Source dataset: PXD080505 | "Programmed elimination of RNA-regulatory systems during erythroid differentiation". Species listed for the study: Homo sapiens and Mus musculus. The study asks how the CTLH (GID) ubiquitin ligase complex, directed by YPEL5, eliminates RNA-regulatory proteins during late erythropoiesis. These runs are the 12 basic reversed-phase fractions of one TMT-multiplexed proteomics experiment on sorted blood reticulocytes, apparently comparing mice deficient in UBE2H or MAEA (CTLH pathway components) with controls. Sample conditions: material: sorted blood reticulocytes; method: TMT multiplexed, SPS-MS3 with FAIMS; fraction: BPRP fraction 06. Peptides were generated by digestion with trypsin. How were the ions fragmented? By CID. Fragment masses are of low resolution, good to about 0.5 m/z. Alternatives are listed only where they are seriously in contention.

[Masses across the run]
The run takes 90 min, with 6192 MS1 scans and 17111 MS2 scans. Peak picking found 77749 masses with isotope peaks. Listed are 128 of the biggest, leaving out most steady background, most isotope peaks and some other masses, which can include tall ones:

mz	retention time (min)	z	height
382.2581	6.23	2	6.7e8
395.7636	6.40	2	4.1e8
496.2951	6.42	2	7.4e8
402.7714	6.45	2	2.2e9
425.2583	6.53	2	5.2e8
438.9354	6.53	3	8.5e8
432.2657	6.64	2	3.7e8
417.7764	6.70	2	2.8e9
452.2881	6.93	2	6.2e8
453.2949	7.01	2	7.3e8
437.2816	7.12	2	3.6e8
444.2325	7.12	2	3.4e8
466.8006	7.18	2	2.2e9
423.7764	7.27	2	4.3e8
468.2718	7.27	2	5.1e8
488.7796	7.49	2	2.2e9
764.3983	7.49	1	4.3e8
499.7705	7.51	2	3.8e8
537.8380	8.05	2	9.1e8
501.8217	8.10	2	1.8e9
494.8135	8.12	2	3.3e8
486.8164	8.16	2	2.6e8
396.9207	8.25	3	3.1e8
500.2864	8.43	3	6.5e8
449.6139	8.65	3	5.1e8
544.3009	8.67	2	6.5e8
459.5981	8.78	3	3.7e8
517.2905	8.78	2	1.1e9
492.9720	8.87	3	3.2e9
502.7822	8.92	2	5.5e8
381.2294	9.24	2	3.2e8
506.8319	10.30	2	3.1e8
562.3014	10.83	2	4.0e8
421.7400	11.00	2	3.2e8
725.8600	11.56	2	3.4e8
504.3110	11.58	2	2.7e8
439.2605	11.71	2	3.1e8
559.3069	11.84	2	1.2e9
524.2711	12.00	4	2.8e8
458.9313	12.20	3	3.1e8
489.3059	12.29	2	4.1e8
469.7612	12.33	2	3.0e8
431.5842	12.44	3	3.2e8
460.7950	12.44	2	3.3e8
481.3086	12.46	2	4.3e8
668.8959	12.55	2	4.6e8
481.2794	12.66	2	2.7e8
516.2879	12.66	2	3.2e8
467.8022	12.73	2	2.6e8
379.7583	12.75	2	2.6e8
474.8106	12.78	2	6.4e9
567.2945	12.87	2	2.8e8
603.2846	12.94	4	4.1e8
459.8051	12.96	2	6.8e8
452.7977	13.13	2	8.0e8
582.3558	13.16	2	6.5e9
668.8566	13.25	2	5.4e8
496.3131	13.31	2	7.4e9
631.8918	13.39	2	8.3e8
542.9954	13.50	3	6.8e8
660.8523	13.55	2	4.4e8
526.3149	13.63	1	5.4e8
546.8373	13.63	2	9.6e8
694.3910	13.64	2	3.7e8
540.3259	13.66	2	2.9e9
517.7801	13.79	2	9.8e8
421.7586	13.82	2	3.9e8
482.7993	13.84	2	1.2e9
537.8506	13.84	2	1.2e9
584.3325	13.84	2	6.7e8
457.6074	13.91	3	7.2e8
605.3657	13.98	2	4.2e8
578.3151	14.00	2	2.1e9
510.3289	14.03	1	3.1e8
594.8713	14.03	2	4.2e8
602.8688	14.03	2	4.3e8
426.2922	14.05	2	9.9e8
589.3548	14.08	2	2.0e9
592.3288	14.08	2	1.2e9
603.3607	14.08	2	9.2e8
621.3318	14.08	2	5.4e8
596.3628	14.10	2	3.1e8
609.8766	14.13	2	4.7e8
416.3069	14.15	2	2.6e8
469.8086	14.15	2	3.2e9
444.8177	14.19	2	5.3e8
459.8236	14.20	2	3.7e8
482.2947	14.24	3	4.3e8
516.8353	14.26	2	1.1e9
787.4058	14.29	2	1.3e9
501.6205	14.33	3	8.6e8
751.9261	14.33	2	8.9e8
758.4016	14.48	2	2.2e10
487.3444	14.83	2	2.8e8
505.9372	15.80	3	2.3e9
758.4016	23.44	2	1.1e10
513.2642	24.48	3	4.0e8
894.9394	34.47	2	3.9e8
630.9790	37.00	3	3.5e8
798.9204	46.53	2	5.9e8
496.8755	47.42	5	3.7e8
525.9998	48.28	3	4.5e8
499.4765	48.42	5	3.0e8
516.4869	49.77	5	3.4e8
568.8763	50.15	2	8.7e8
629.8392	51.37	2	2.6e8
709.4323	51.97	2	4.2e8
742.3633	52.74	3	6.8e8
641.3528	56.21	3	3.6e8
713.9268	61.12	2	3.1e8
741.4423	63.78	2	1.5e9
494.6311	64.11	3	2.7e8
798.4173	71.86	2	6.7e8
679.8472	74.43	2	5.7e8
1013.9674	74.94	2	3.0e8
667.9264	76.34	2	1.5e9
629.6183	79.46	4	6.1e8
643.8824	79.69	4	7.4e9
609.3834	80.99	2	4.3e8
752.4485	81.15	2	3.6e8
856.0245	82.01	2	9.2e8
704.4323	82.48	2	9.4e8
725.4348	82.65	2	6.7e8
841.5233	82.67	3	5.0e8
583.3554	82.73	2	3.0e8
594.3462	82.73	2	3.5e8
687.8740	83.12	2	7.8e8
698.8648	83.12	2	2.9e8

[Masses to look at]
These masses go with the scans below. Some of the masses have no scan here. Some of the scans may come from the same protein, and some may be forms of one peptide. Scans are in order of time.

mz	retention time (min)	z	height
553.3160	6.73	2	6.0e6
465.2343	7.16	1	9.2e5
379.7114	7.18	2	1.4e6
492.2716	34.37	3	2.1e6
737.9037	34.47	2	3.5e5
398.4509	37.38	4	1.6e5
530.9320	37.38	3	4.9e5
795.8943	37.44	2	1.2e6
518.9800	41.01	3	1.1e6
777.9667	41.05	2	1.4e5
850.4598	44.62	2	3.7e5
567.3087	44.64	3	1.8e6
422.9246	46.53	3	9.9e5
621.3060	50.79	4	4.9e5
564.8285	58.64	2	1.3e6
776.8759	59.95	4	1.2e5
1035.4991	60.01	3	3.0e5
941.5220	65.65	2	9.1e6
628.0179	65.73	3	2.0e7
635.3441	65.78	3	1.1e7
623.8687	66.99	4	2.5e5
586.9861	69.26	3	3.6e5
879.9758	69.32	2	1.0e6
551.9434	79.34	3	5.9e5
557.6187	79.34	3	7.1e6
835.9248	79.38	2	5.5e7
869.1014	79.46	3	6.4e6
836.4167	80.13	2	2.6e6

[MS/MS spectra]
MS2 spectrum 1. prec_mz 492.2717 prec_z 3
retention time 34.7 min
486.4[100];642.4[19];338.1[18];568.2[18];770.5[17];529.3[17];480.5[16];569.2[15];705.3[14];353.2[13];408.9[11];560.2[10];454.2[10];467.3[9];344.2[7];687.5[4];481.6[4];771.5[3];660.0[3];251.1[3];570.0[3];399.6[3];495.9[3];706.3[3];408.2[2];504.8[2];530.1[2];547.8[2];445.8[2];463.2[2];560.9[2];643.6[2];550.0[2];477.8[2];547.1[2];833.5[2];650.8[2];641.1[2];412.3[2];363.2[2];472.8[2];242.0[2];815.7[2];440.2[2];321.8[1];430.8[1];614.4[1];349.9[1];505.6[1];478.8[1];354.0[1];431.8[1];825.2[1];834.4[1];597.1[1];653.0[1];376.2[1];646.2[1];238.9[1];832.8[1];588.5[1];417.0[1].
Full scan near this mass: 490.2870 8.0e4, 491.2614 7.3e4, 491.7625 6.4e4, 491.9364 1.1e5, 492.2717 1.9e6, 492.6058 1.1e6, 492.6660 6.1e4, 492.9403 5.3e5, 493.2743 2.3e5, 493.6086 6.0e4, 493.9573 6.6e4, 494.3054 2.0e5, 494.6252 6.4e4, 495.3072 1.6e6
Candidate sequences:
  (+229.16)-WLLQHTEYR (99%)
From: Purine nucleoside phosphorylase (Pnp, P23492)
Assigned peaks: 338.1 [y2]; 344.2 [y5-H2O++]; 353.2 [y5++]; 408.2 [y6-H2O++]; 454.2 [b5++]; 467.3 [y3]; 486.4 [parent-H2O+++]; 495.9 [b6-H2O++]; 504.8 [b6++]; 529.3 [b2]; 560.2 [b7-H2O++]; 568.2 [y4]; 642.4 [b3]; 705.3 [y5]; 706.3 [y5 isotope]; 770.5 [b4]; 771.5 [b4 isotope]

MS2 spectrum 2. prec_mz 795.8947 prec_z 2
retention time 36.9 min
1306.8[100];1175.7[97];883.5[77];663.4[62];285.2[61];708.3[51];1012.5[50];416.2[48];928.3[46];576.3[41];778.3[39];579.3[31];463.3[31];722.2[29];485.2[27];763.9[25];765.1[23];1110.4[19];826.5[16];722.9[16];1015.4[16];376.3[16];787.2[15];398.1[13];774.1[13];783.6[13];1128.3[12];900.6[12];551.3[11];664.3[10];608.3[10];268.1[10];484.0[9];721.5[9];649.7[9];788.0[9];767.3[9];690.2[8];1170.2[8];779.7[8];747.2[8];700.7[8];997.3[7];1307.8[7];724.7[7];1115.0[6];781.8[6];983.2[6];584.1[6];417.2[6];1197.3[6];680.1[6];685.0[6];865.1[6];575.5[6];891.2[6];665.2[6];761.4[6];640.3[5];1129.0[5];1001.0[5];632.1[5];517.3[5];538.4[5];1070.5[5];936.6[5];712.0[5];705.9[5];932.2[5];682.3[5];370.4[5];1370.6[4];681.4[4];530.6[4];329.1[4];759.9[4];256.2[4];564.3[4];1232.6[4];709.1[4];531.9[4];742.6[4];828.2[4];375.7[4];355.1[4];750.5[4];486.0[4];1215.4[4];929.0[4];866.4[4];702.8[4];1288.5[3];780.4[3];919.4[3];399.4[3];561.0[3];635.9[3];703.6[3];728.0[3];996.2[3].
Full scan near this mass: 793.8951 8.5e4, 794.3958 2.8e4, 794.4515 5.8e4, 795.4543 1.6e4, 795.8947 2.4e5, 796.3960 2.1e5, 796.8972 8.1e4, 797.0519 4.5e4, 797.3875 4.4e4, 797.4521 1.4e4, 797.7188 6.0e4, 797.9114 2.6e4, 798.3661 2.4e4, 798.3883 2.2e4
Candidate sequences:
  FHMYEGYSLSK(+229.16) (99%)
From: Purine nucleoside phosphorylase (Pnp, P23492)
Assigned peaks: 268.1 [b2-NH3]; 285.2 [b2]; 376.3 [y1]; 398.1 [b3-H2O]; 416.2 [b3]; 417.2 [b3 isotope]; 463.3 [y2]; 551.3 [a4]; 576.3 [y3]; 579.3 [b4]; 608.3 [b10++]; 663.4 [y4]; 664.3 [y4 isotope]; 690.2 [b5-H2O]; 708.3 [b5]; 709.1 [b5 isotope]; 722.9 [y10++]; 747.2 [b6-H2O]; 787.2 [parent-H2O++]; 826.5 [y5]; 883.5 [y6]; 928.3 [b7]; 1012.5 [y7]; 1015.4 [b8]; 1110.4 [b9-H2O]; 1175.7 [y8]; 1306.8 [y9]; 1307.8 [y9 isotope]

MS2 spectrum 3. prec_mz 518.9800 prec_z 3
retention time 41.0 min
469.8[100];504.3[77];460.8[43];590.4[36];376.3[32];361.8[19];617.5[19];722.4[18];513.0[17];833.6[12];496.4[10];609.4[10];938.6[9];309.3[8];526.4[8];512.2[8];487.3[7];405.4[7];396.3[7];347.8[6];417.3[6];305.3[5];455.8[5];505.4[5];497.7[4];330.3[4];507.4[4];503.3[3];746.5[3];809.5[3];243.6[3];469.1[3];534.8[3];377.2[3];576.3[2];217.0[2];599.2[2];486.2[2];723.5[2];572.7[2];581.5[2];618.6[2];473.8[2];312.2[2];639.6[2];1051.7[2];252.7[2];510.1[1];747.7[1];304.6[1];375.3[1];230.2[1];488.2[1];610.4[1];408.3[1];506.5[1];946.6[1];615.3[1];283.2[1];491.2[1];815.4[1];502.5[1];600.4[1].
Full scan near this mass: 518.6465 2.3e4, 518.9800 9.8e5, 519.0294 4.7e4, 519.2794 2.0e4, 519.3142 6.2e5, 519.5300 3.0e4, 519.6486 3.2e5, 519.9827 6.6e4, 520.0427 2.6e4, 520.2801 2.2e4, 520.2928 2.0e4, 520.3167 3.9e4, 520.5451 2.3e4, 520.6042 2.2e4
Candidate sequences:
  (+229.16)-EHLLSEIQK(+229.16) (99%)
From: PAS domain-containing serine/threonine-protein kinase (Pask, Q8CEE6)
Assigned peaks: 305.3 [b3++]; 309.3 [y3++]; 361.8 [b4++]; 376.3 [y1]; 377.2 [y1 isotope]; 396.3 [b5-H2O++]; 405.4 [b5++]; 417.3 [y5++]; 460.8 [b6-H2O++]; 469.8 [b6++]; 487.3 [y2-NH3]; 488.2 [y2-NH3 isotope]; 496.4 [b2]; 504.3 [y2]; 505.4 [y2 isotope]; 513.0 [parent-H2O+++]; 526.4 [b7++]; 590.4 [b8++]; 609.4 [b3]; 610.4 [b3 isotope]; 617.5 [y3]; 618.6 [y3 isotope]; 722.4 [b4]; 723.5 [b4 isotope]; 746.5 [y4]; 809.5 [b5]; 833.6 [y5]; 938.6 [b6]; 946.6 [y6]; 1051.7 [b7]

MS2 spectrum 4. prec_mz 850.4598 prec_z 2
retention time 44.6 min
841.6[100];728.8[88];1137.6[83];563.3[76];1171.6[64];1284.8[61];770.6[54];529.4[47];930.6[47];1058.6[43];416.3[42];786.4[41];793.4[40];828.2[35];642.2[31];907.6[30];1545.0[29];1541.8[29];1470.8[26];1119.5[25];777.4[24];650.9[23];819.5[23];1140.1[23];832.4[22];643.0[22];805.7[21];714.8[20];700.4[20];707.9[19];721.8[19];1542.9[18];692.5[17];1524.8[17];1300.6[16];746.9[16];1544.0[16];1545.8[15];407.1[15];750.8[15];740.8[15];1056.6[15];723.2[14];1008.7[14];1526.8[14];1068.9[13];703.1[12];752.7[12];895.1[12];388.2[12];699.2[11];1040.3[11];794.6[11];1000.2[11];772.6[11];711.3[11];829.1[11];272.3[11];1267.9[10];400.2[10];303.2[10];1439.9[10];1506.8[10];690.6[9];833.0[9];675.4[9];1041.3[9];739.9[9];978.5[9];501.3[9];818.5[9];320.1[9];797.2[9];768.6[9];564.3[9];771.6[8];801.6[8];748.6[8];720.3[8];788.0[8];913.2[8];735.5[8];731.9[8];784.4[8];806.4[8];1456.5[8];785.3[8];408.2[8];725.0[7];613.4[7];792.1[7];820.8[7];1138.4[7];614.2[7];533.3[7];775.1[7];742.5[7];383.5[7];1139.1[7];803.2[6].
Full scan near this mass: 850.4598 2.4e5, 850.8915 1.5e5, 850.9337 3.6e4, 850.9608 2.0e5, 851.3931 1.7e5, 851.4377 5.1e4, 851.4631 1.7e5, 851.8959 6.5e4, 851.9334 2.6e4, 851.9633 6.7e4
Compared with scan 1, this peptide measures about 225.11 Da heavier. Recurring here: that scan's b2 and b4. Moved by the same mass: that scan's y2 to 563.3 (y4 here), y3 to 692.5 (y5 here), y4 to 793.4 (y6 here), y5 to 930.6 (y7 here).
Candidate sequences:
  (+229.16)-WLLQHTEYRPQ (99%)
From: Purine nucleoside phosphorylase (Pnp, P23492)
Assigned peaks: 388.2 [a1]; 400.2 [y3]; 416.3 [b1]; 501.3 [a2]; 529.4 [b2]; 563.3 [y4]; 564.3 [y4 isotope]; 675.4 [y5-NH3]; 692.5 [y5]; 742.5 [a4]; 770.6 [b4]; 771.6 [b4 isotope]; 793.4 [y6]; 841.6 [parent-H2O++]; 907.6 [b5]; 930.6 [y7]; 1008.7 [b6]; 1058.6 [y8]; 1119.5 [b7-H2O]; 1137.6 [b7]; 1138.4 [b7 isotope]; 1171.6 [y9]; 1284.8 [y10]; 1300.6 [b8]; 1439.9 [b9-NH3]

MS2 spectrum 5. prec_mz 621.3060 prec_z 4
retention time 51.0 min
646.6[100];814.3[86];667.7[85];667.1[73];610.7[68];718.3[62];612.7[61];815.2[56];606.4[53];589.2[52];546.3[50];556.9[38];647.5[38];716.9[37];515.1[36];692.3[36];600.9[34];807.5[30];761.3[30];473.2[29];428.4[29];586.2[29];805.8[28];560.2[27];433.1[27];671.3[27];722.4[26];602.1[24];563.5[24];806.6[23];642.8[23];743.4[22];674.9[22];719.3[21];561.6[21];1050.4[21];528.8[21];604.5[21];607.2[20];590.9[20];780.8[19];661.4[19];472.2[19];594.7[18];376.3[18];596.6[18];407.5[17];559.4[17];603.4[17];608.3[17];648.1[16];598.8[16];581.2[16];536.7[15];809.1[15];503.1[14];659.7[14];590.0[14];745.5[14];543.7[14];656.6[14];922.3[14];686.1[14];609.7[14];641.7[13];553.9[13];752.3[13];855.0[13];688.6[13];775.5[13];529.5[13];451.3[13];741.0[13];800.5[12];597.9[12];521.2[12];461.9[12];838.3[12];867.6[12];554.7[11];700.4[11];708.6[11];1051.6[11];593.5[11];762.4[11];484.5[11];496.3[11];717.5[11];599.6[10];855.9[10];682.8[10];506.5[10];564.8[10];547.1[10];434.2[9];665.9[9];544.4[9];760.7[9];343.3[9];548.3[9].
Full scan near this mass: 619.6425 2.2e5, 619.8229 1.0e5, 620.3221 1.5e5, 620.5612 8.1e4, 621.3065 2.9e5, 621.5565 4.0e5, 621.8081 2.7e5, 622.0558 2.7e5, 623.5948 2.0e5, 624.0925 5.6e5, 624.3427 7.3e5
Candidate sequences:
  (+229.16)-IEGYDDQVLITEHGDLGNSR with a sodium ion in place of a proton (+21.982 Da); the site is not settled (90%)
From: F-actin-capping protein subunit alpha-1 (Capza1, P47753)
Assigned peaks: 433.1 [y4]; 434.2 [y4 isotope]; 472.2 [b2]; 546.3 [y5]; 547.1 [y5 isotope]; 610.7 [y11++]; 667.7 [y12++]; 692.3 [b4]; 716.9 [y13++]; 718.3 [y7]; 719.3 [y7 isotope]; 780.8 [y14++]; 807.5 [b5]; 814.3 [b12++]; 838.3 [y15++ or y8-NH3]; 922.3 [b6]; 1050.4 [b7]

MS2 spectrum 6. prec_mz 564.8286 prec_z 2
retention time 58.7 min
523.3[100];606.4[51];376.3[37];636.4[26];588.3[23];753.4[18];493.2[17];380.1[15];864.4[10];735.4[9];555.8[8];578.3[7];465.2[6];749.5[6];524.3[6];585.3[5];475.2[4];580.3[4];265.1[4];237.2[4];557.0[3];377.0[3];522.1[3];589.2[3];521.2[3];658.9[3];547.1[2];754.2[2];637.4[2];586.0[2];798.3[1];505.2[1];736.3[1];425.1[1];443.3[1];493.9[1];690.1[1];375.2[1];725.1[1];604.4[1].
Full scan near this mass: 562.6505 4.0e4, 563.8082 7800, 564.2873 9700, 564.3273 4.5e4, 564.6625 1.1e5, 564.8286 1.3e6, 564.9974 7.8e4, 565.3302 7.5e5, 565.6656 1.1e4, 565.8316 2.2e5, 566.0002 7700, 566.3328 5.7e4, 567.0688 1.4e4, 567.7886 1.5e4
Candidate sequences:
  TYDLLFK(+229.16) (99%)
From: Ras-related protein Rab-10 (Rab10, P61027)
Assigned peaks: 237.2 [a2]; 265.1 [b2]; 376.3 [y1]; 380.1 [b3]; 465.2 [a4]; 475.2 [b4-H2O]; 493.2 [b4]; 523.3 [y2]; 524.3 [y2 isotope]; 555.8 [parent-H2O++]; 578.3 [a5]; 588.3 [b5-H2O]; 589.2 [b5-H2O isotope]; 606.4 [b5]; 636.4 [y3]; 637.4 [y3 isotope]; 735.4 [b6-H2O]; 736.3 [b6-H2O isotope]; 749.5 [y4]; 753.4 [b6]; 754.2 [b6 isotope]; 864.4 [y5]

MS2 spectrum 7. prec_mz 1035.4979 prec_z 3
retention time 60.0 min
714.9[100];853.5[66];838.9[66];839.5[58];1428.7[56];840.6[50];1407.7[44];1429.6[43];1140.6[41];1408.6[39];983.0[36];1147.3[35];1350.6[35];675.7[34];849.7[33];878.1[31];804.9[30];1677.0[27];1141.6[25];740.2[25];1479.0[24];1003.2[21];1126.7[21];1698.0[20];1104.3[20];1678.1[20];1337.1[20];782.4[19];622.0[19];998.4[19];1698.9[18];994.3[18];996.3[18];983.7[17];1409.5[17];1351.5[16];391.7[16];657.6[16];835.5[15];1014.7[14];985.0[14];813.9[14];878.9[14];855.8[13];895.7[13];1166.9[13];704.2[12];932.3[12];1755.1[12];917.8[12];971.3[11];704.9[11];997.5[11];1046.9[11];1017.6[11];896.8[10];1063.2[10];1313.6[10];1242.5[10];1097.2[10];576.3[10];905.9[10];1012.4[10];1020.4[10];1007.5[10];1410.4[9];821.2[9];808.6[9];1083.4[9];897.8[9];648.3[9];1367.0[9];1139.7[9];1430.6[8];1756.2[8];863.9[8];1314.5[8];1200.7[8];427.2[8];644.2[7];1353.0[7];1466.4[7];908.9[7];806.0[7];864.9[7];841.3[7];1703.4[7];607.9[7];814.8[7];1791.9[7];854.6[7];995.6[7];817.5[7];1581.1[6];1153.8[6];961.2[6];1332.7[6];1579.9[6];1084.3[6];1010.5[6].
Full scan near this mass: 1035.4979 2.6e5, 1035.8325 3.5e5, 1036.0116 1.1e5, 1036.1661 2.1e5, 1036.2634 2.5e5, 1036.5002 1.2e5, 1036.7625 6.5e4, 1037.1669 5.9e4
Candidate sequences:
  (+229.16)-LHC(+57.02)AAAPEYADPTAGPLGSTSC(+57.02)C(+57.02)SLLR (99%)
From: PAS domain-containing serine/threonine-protein kinase (Pask, Q8CEE6)
Assigned peaks: 391.7 [b5++]; 427.2 [b6++]; 622.0 [b9++]; 648.3 [y5]; 657.6 [b10++]; 714.9 [b11++]; 740.2 [y14++]; 782.4 [b5]; 804.9 [b13-H2O++]; 808.6 [y6]; 813.9 [b13++]; 835.5 [b6-H2O]; 838.9 [y16++]; 849.7 [b14++]; 853.5 [b6]; 854.6 [b6 isotope]; 878.1 [b15++]; 932.3 [y18++]; 983.0 [b17++]; 996.3 [y8]; 997.5 [y8 isotope]; 1083.4 [y9]; 1084.3 [y9 isotope]; 1126.7 [y21++]; 1140.6 [y10]; 1141.6 [y10 isotope]; 1242.5 [b9]; 1313.6 [b10 or y25++]; 1332.7 [y12-H2O]; 1350.6 [y12]; 1351.5 [y12 isotope]; 1353.0 [b24++]; 1407.7 [y13]; 1408.6 [y13 isotope]; 1428.7 [b11]; 1429.6 [b11 isotope]; 1579.9 [y15]; 1677.0 [y16]; 1678.1 [y16 isotope]; 1698.0 [b14]; 1698.9 [b14 isotope]; 1755.1 [b15]; 1756.2 [b15 isotope]; 1791.9 [y17]

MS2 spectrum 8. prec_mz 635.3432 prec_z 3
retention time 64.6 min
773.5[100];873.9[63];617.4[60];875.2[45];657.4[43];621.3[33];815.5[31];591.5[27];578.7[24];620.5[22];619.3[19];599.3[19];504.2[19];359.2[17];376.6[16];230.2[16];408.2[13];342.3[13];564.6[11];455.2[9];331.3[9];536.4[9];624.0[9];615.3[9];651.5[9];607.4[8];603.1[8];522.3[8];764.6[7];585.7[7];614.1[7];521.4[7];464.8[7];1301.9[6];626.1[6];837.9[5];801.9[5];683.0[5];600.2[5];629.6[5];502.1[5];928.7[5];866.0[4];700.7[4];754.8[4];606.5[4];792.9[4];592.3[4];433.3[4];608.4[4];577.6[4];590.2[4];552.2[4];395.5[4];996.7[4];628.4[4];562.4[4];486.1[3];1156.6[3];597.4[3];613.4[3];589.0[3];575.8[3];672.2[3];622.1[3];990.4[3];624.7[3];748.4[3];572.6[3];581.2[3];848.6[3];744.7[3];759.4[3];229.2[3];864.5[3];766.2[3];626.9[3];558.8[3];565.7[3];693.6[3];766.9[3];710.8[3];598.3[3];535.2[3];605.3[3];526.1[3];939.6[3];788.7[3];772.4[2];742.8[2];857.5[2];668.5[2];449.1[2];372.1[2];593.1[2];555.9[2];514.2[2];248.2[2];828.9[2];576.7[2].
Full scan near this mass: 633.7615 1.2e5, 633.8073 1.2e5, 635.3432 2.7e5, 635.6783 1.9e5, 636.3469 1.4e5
Candidate sequences:
  (+229.16)-EPFPTIYVDSQK(+229.16) and a sodium ion in place of a proton (+21.982 Da), position not fixed by the fragments (90%)
From: Asparagine--tRNA ligase, cytoplasmic (Nars1, Q8BP47)
Assigned peaks: 331.3 [a1]; 359.2 [b1]; 376.6 [y1]; 504.2 [y2]; 591.5 [y3]; 592.3 [y3 isotope]; 603.1 [y8++]; 651.5 [y9++]; 657.4 [b9++]; 773.5 [y11++]; 990.4 [y6]; 1301.9 [y9]

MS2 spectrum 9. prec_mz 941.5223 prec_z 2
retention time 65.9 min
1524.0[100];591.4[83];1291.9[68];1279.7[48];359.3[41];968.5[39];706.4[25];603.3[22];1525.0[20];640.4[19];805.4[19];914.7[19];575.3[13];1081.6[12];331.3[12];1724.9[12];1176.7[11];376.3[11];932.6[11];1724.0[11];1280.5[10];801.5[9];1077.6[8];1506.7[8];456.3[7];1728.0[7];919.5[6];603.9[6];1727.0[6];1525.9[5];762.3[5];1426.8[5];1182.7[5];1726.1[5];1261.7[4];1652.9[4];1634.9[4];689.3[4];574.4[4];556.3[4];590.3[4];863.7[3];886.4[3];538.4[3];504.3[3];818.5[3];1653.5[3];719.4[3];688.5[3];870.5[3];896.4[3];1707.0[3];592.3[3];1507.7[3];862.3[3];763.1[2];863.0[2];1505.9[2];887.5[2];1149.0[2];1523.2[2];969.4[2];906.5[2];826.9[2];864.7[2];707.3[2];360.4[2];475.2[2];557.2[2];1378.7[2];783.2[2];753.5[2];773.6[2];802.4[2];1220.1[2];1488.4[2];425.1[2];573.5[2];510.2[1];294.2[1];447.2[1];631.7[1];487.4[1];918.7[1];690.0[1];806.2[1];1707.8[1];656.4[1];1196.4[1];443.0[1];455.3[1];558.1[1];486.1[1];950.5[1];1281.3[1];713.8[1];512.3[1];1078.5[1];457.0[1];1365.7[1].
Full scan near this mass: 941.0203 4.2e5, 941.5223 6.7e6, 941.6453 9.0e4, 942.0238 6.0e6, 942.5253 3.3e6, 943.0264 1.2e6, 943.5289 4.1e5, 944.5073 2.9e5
Compared with scan 8, the neutral mass is about 21.98 Da lighter. The peaks in common include that scan's b1, y1, y2 and y3. Shifted by that mass, divided by the ion's charge: that scan's y6 to 968.5, y9 to 1279.7, y9++ to 640.4.
Candidate sequences:
  (+229.16)-EPFPTIYVDSQK(+229.16) (99%)
From: Asparagine--tRNA ligase, cytoplasmic (Nars1, Q8BP47)
Assigned peaks: 331.3 [a1]; 359.3 [b1]; 360.4 [b1 isotope]; 376.3 [y1]; 456.3 [b2]; 504.3 [y2]; 574.4 [y3-NH3]; 575.3 [a3]; 591.4 [y3]; 592.3 [y3 isotope]; 603.3 [b3]; 640.4 [y9++]; 688.5 [y4-H2O]; 689.3 [y4-NH3]; 706.4 [y4]; 707.3 [y4 isotope]; 801.5 [b5]; 802.4 [b5 isotope]; 805.4 [y5]; 806.2 [y5 isotope]; 896.4 [b6-H2O]; 914.7 [b6]; 932.6 [parent-H2O++]; 968.5 [y6]; 969.4 [y6 isotope]; 1077.6 [b7]; 1078.5 [b7 isotope]; 1081.6 [y7]; 1176.7 [b8]; 1182.7 [y8]; 1261.7 [y9-H2O]; 1279.7 [y9]; 1280.5 [y9 isotope]; 1378.7 [b10]; 1426.8 [y10]; 1505.9 [y11-H2O]; 1506.7 [b11]; 1507.7 [b11 isotope]; 1524.0 [y11]; 1525.0 [y11 isotope]

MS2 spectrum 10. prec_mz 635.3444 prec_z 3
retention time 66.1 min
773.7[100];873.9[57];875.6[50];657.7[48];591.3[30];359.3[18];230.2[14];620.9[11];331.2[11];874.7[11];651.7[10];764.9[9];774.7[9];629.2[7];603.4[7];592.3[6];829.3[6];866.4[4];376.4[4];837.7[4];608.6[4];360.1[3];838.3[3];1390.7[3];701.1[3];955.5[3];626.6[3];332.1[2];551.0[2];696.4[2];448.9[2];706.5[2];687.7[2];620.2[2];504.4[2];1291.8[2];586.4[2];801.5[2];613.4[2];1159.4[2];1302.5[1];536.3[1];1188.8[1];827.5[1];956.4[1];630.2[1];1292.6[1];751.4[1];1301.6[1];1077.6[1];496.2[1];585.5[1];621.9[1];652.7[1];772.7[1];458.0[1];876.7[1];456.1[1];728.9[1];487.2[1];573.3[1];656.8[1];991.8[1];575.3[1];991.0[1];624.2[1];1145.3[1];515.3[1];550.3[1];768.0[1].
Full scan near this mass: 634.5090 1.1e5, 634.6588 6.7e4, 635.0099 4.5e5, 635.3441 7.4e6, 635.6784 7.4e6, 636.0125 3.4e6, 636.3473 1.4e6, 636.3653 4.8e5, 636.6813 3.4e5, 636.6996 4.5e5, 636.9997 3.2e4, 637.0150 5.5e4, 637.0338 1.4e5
Same precursor as scan 8, but 2 min later. Recurring here: that scan's b1, b9++, y1, y2, y3, y9++ and y11++.
Candidate sequences:
  (+229.16)-EPFPTIYVDSQK(+229.16) + a sodium ion in place of a proton (+21.982 Da) (site open) (90%)
From: Asparagine--tRNA ligase, cytoplasmic (Nars1, Q8BP47)
Assigned peaks: 331.2 [a1]; 359.3 [b1]; 360.1 [b1 isotope]; 376.4 [y1]; 448.9 [b6-H2O++]; 504.4 [y2]; 591.3 [y3]; 592.3 [y3 isotope]; 603.4 [b3]; 651.7 [y9++]; 657.7 [b9++]; 701.1 [b10++]; 773.7 [y11++]

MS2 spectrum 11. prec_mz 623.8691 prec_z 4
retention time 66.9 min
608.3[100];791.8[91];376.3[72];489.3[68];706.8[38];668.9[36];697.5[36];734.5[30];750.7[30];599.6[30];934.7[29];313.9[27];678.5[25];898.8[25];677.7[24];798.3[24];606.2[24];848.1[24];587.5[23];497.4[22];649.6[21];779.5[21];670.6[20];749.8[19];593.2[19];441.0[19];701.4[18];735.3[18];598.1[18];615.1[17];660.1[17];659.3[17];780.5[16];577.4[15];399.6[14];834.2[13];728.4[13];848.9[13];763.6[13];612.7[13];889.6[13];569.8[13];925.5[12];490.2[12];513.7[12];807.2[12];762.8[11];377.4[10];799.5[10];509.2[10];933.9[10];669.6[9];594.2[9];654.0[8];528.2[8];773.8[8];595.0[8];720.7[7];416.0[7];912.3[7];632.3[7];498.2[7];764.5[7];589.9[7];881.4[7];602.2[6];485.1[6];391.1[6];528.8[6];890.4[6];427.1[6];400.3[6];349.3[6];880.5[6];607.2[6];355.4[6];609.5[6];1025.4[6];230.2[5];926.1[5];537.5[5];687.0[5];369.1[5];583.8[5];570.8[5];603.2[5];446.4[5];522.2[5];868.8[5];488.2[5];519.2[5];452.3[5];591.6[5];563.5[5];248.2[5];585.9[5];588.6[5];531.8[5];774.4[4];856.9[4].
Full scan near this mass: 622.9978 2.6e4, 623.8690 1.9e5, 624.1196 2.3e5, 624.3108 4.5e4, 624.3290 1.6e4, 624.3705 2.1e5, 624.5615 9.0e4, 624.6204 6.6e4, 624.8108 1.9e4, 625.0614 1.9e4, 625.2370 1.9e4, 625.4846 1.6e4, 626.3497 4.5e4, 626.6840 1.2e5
Candidate sequences:
  (+229.16)-RPQVAVIC(+57.02)GSGLGGLTAHLK(+229.16) (99%)
From: Purine nucleoside phosphorylase (Pnp, P23492)
Assigned peaks: 313.9 [y3++]; 376.3 [y1]; 377.4 [y1 isotope]; 441.0 [b6++]; 489.3 [y2]; 490.2 [y2 isotope]; 497.4 [b7++]; 577.4 [b8++]; 608.3 [y3-H2O]; 649.6 [b10++]; 668.9 [b18+++ or b11-H2O++]; 670.6 [y12++]; 677.7 [b11++]; 697.5 [y4]; 706.8 [b19+++]; 734.5 [b12++]; 750.7 [y13++]; 762.8 [b13++]; 791.8 [b14++]; 807.2 [y14++]; 880.5 [b6]; 889.6 [b16-H2O++]; 898.8 [b16++]; 933.9 [b17++]

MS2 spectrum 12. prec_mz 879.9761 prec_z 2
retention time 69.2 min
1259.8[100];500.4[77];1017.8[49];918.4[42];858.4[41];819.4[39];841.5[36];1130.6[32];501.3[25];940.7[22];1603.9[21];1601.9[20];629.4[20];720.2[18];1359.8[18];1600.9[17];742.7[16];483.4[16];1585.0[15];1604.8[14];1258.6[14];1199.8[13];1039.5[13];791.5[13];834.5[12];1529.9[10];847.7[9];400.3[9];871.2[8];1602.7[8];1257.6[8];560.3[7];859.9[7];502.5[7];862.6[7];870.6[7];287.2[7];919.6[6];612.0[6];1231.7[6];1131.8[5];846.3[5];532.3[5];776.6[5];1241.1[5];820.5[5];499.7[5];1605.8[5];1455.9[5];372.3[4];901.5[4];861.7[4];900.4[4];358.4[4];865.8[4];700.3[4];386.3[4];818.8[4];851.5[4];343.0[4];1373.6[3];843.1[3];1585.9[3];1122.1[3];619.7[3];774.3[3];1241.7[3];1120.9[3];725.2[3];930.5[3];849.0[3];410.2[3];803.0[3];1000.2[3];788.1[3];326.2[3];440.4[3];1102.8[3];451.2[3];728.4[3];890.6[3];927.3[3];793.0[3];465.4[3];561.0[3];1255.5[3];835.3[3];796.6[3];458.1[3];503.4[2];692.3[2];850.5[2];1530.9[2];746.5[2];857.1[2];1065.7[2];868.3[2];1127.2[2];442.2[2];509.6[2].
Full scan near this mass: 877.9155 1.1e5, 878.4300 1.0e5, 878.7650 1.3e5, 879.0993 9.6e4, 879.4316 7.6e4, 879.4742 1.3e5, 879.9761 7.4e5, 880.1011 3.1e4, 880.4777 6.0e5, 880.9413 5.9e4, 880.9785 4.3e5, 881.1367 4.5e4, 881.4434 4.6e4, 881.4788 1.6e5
Candidate sequences:
  (+229.16)-GLC(+57.02)C(+57.02)VVVLEPVER (99%)
From: PAS domain-containing serine/threonine-protein kinase (Pask, Q8CEE6)
Assigned peaks: 372.3 [a2]; 386.3 [y3-NH3]; 400.3 [b2]; 483.4 [y4-NH3]; 500.4 [y4]; 501.3 [y4 isotope]; 532.3 [a3]; 560.3 [b3]; 629.4 [y5]; 720.2 [b4]; 742.7 [y6]; 791.5 [a5]; 819.4 [b5]; 820.5 [b5 isotope]; 841.5 [y7]; 871.2 [parent-H2O++]; 918.4 [b6]; 919.6 [b6 isotope]; 940.7 [y8]; 1017.8 [b7]; 1039.5 [y9]; 1102.8 [a8]; 1130.6 [b8]; 1199.8 [y10]; 1241.7 [b9-H2O]; 1259.8 [b9]; 1359.8 [y11]; 1585.0 [b12]; 1585.9 [b12 isotope]

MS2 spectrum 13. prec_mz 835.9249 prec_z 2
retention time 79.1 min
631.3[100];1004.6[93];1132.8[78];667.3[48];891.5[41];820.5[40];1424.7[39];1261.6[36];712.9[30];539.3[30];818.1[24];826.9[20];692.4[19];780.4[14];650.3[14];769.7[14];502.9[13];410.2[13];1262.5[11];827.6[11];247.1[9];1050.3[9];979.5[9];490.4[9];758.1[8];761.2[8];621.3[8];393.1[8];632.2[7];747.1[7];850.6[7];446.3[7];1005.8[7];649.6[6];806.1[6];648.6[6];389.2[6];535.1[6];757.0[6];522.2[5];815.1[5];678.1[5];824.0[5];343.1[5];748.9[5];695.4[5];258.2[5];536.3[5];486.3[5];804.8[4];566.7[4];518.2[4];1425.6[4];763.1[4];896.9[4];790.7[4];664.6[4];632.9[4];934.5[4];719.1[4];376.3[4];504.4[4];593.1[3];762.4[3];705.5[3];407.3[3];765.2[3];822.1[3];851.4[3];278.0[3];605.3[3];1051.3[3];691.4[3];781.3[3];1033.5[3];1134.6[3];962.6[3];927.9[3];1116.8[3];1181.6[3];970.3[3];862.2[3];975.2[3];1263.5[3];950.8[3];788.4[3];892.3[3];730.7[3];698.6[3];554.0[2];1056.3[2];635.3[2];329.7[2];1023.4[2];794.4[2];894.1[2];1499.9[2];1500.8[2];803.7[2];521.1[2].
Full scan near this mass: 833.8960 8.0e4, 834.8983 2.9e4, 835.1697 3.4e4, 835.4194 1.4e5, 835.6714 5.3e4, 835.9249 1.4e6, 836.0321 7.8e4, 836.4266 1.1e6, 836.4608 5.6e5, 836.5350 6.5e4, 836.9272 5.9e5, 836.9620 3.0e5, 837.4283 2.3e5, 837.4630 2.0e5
Candidate sequences:
  (+229.16)-LFMAQALQEYNN (99%)
From: Eukaryotic translation initiation factor 3 subunit H (Eif3h, Q91WK2)
Assigned peaks: 247.1 [y2]; 410.2 [y3]; 490.4 [b2]; 522.2 [y4-NH3]; 539.3 [y4]; 650.3 [y5-NH3]; 667.3 [y5]; 692.4 [b4]; 780.4 [y6]; 781.3 [y6 isotope]; 820.5 [b5]; 826.9 [parent-H2O++]; 891.5 [b6]; 892.3 [b6 isotope]; 979.5 [y8]; 1004.6 [b7]; 1033.5 [y9-NH3]; 1050.3 [y9]; 1051.3 [y9 isotope]; 1132.8 [b8]; 1181.6 [y10]; 1261.6 [b9]; 1262.5 [b9 isotope]; 1424.7 [b10]; 1425.6 [b10 isotope]

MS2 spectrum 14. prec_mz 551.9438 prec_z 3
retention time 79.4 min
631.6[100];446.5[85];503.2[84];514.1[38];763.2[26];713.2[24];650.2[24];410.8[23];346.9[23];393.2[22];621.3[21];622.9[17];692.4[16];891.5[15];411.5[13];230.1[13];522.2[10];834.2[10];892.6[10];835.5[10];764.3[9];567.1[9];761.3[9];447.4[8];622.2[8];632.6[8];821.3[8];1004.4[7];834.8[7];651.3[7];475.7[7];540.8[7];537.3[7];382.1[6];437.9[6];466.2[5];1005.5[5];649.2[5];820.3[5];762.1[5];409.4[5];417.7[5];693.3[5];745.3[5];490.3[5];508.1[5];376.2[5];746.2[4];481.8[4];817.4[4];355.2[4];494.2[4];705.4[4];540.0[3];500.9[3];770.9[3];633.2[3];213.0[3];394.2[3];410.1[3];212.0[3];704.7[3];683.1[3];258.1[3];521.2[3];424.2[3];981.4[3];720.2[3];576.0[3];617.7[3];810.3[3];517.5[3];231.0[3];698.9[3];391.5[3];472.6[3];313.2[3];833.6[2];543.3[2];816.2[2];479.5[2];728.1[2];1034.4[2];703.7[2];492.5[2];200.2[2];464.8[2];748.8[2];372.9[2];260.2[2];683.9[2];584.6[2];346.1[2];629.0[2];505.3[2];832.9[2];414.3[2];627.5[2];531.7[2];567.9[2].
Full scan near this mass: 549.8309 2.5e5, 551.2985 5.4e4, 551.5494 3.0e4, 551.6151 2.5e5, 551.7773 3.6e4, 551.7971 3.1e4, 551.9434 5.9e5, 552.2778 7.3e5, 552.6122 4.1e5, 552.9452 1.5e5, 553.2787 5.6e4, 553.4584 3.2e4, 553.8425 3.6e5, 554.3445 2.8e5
Compared with scan 13, this peptide measures about 17.03 Da lighter. Recurring here: that scan's b2, b4 and b6. Moved by the same mass: scan 13's y2 to 230.1, y3 to 393.2, y4 to 522.2, y5 to 650.2, y6 to 763.2.
Candidate sequences:
  (+229.16)-LFMAQALQEYN(-17.03)N (65%)
  (+229.16)-LFMAQALQEYNN(-17.03) (10%)
Positional isomers that this scan does not fully resolve.
From: Eukaryotic translation initiation factor 3 subunit H (Eif3h, Q91WK2), if the peptide is right
Assigned peaks (top candidate): 212.0 [y2-H2O]; 213.0 [y2-NH3]; 230.1 [y2]; 346.9 [b4++]; 393.2 [y3]; 394.2 [y3 isotope]; 410.8 [b5++]; 446.5 [b6++]; 490.3 [b2]; 503.2 [b7++]; 522.2 [y4]; 567.1 [b8++]; 621.3 [b3]; 622.2 [b3 isotope]; 631.6 [b9++]; 633.2 [y5-NH3]; 650.2 [y5]; 651.3 [y5 isotope]; 692.4 [b4]; 693.3 [b4 isotope]; 713.2 [b10++]; 761.3 [b11++]; 763.2 [y6]; 764.3 [y6 isotope]; 891.5 [b6]; 892.6 [b6 isotope]

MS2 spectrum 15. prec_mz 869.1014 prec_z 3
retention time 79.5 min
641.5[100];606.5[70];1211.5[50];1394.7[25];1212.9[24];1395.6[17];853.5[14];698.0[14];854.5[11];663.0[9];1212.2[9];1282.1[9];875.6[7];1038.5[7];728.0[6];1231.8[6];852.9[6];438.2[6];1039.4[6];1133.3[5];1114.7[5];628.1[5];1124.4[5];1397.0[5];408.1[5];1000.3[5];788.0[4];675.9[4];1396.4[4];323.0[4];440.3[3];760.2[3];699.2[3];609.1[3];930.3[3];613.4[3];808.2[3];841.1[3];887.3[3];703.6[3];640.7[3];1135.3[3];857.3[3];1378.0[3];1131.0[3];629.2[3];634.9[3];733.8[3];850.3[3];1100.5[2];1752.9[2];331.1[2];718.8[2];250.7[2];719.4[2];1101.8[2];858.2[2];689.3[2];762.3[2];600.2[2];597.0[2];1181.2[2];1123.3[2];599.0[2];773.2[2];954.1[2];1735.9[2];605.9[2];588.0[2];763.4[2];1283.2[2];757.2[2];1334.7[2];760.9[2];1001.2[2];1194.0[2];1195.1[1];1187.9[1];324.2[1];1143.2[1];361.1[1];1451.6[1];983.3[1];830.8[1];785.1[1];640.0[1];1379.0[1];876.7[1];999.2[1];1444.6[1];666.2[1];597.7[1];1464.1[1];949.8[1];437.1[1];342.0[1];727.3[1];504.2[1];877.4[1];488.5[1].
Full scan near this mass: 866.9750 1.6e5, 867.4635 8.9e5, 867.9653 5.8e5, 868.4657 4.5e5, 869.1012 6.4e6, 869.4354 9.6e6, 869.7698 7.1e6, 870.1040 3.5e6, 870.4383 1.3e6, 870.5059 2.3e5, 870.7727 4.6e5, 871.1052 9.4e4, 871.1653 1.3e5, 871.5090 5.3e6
Candidate sequences:
  (+229.16)-AAQIFDYNEIPNFPQSTVQGH (99%)
From: a variant or close relative of Purine nucleoside phosphorylase (Pnp, P23492)
Assigned peaks: 440.3 [y4]; 606.5 [y11++]; 613.4 [b4]; 628.1 [y6]; 629.2 [y6 isotope]; 641.5 [b9++]; 663.0 [y12++]; 698.0 [b10++]; 853.5 [y8]; 875.6 [b6]; 876.7 [b6 isotope]; 1000.3 [y9]; 1001.2 [y9 isotope]; 1038.5 [b7]; 1114.7 [y10]; 1133.3 [b18++]; 1211.5 [y11]; 1394.7 [b10]; 1395.6 [b10 isotope]; 1752.9 [b13]

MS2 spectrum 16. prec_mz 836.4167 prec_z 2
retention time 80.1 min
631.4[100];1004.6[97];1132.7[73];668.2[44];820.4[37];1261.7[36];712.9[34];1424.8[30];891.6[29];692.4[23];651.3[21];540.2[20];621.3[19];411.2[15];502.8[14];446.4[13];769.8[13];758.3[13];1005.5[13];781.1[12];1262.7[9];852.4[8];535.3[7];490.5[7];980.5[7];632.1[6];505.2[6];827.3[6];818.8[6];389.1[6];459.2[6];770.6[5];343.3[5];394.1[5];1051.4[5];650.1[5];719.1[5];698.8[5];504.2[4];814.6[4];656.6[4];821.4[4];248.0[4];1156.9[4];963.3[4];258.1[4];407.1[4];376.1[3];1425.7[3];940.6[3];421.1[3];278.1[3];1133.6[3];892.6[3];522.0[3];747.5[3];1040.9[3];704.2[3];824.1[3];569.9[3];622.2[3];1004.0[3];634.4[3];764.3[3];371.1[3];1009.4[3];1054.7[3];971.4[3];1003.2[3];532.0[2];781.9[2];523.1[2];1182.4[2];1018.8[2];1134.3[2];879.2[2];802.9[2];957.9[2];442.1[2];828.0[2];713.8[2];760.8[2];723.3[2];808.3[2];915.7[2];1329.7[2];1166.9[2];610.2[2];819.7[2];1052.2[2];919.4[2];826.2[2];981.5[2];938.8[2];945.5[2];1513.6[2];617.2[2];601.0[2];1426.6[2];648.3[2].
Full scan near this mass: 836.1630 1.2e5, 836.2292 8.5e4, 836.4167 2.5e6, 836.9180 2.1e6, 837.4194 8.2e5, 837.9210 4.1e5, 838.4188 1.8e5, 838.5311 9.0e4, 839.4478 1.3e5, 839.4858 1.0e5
Relative to scan 13, this peptide measures about 0.98 Da heavier. Shared peaks include scan 13's b4, b5, b6, b7, b8, b9 and b10.
Candidate sequences:
  (+229.16)-LFMAQALQEYNN(+0.98) (65%)
  (+229.16)-LFMAQALQEYN(+0.98)N (35%)
Positional isomers that this scan does not fully resolve.
From: Eukaryotic translation initiation factor 3 subunit H (Eif3h, Q91WK2)
Assigned peaks (top candidate): 248.0 [y2]; 343.3 [b1]; 394.1 [y3-NH3]; 411.2 [y3]; 540.2 [y4]; 621.3 [b3]; 622.2 [b3 isotope]; 651.3 [y5-NH3]; 668.2 [y5]; 692.4 [b4]; 764.3 [y6-NH3]; 820.4 [b5]; 821.4 [b5 isotope]; 852.4 [y7]; 891.6 [b6]; 892.6 [b6 isotope]; 963.3 [y8-NH3]; 980.5 [y8]; 981.5 [y8 isotope]; 1004.6 [b7]; 1005.5 [b7 isotope]; 1132.7 [b8]; 1133.6 [b8 isotope]; 1261.7 [b9]; 1262.7 [b9 isotope]; 1424.8 [b10]; 1425.7 [b10 isotope]

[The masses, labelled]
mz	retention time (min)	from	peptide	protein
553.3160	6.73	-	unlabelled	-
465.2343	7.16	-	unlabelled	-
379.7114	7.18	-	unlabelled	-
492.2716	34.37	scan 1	(+229.16)-WLLQHTEYR	Pnp
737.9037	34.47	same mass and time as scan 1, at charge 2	(+229.16)-WLLQHTEYR	Pnp
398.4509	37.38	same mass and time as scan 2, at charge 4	FHMYEGYSLSK(+229.16)	Pnp
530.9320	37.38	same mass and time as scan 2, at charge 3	FHMYEGYSLSK(+229.16)	Pnp
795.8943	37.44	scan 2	FHMYEGYSLSK(+229.16)	Pnp
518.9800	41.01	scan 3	(+229.16)-EHLLSEIQK(+229.16)	Pask
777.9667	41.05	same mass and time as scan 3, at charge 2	(+229.16)-EHLLSEIQK(+229.16)	Pask
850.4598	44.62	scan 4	(+229.16)-WLLQHTEYRPQ	Pnp
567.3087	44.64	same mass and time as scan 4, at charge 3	(+229.16)-WLLQHTEYRPQ	Pnp
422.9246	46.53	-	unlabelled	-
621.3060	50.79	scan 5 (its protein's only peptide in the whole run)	(+229.16)-IEGYDDQVLITEHGDLGNSR with a sodium ion in place of a proton (+21.982 Da); the site is not settled	Capza1 (rests on one peptide)
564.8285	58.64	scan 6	TYDLLFK(+229.16)	Rab10
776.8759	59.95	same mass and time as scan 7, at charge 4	(+229.16)-LHC(+57.02)AAAPEYADPTAGPLGSTSC(+57.02)C(+57.02)SLLR	Pask
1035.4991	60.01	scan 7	(+229.16)-LHC(+57.02)AAAPEYADPTAGPLGSTSC(+57.02)C(+57.02)SLLR	Pask
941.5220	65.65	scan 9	(+229.16)-EPFPTIYVDSQK(+229.16)	Nars1
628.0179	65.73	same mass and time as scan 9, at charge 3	(+229.16)-EPFPTIYVDSQK(+229.16)	Nars1
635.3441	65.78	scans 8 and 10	(+229.16)-EPFPTIYVDSQK(+229.16) with a sodium ion in place of a proton (+21.982 Da) (unlocalised)	Nars1
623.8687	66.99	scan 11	(+229.16)-RPQVAVIC(+57.02)GSGLGGLTAHLK(+229.16)	Pnp
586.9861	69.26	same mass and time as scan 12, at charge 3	(+229.16)-GLC(+57.02)C(+57.02)VVVLEPVER	Pask
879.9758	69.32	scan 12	(+229.16)-GLC(+57.02)C(+57.02)VVVLEPVER	Pask
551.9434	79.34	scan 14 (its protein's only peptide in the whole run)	(+229.16)-LFMAQALQEYN(-17.03)N (uncertain)	Eif3h, if the peptide is right (rests on one peptide)
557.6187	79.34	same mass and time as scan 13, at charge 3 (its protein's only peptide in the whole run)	(+229.16)-LFMAQALQEYNN	Eif3h (rests on one peptide)
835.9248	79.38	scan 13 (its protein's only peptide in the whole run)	(+229.16)-LFMAQALQEYNN	Eif3h (rests on one peptide)
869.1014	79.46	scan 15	(+229.16)-AAQIFDYNEIPNFPQSTVQGH	a variant or close relative of Pnp
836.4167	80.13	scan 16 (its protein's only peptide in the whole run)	(+229.16)-LFMAQALQEYNN(+0.98) (site uncertain)	Eif3h (rests on one peptide)

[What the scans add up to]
- Scans 1, 2, 4, 11 and 15: 5 peptides of Purine nucleoside phosphorylase (Pnp, P23492) or of its close relatives.
- Scans 3, 7 and 12: 3 peptides of PAS domain-containing serine/threonine-protein kinase (Pask, Q8CEE6). These scans cover residues 84-110, 223-235 and 530-538 of its 1383 residues.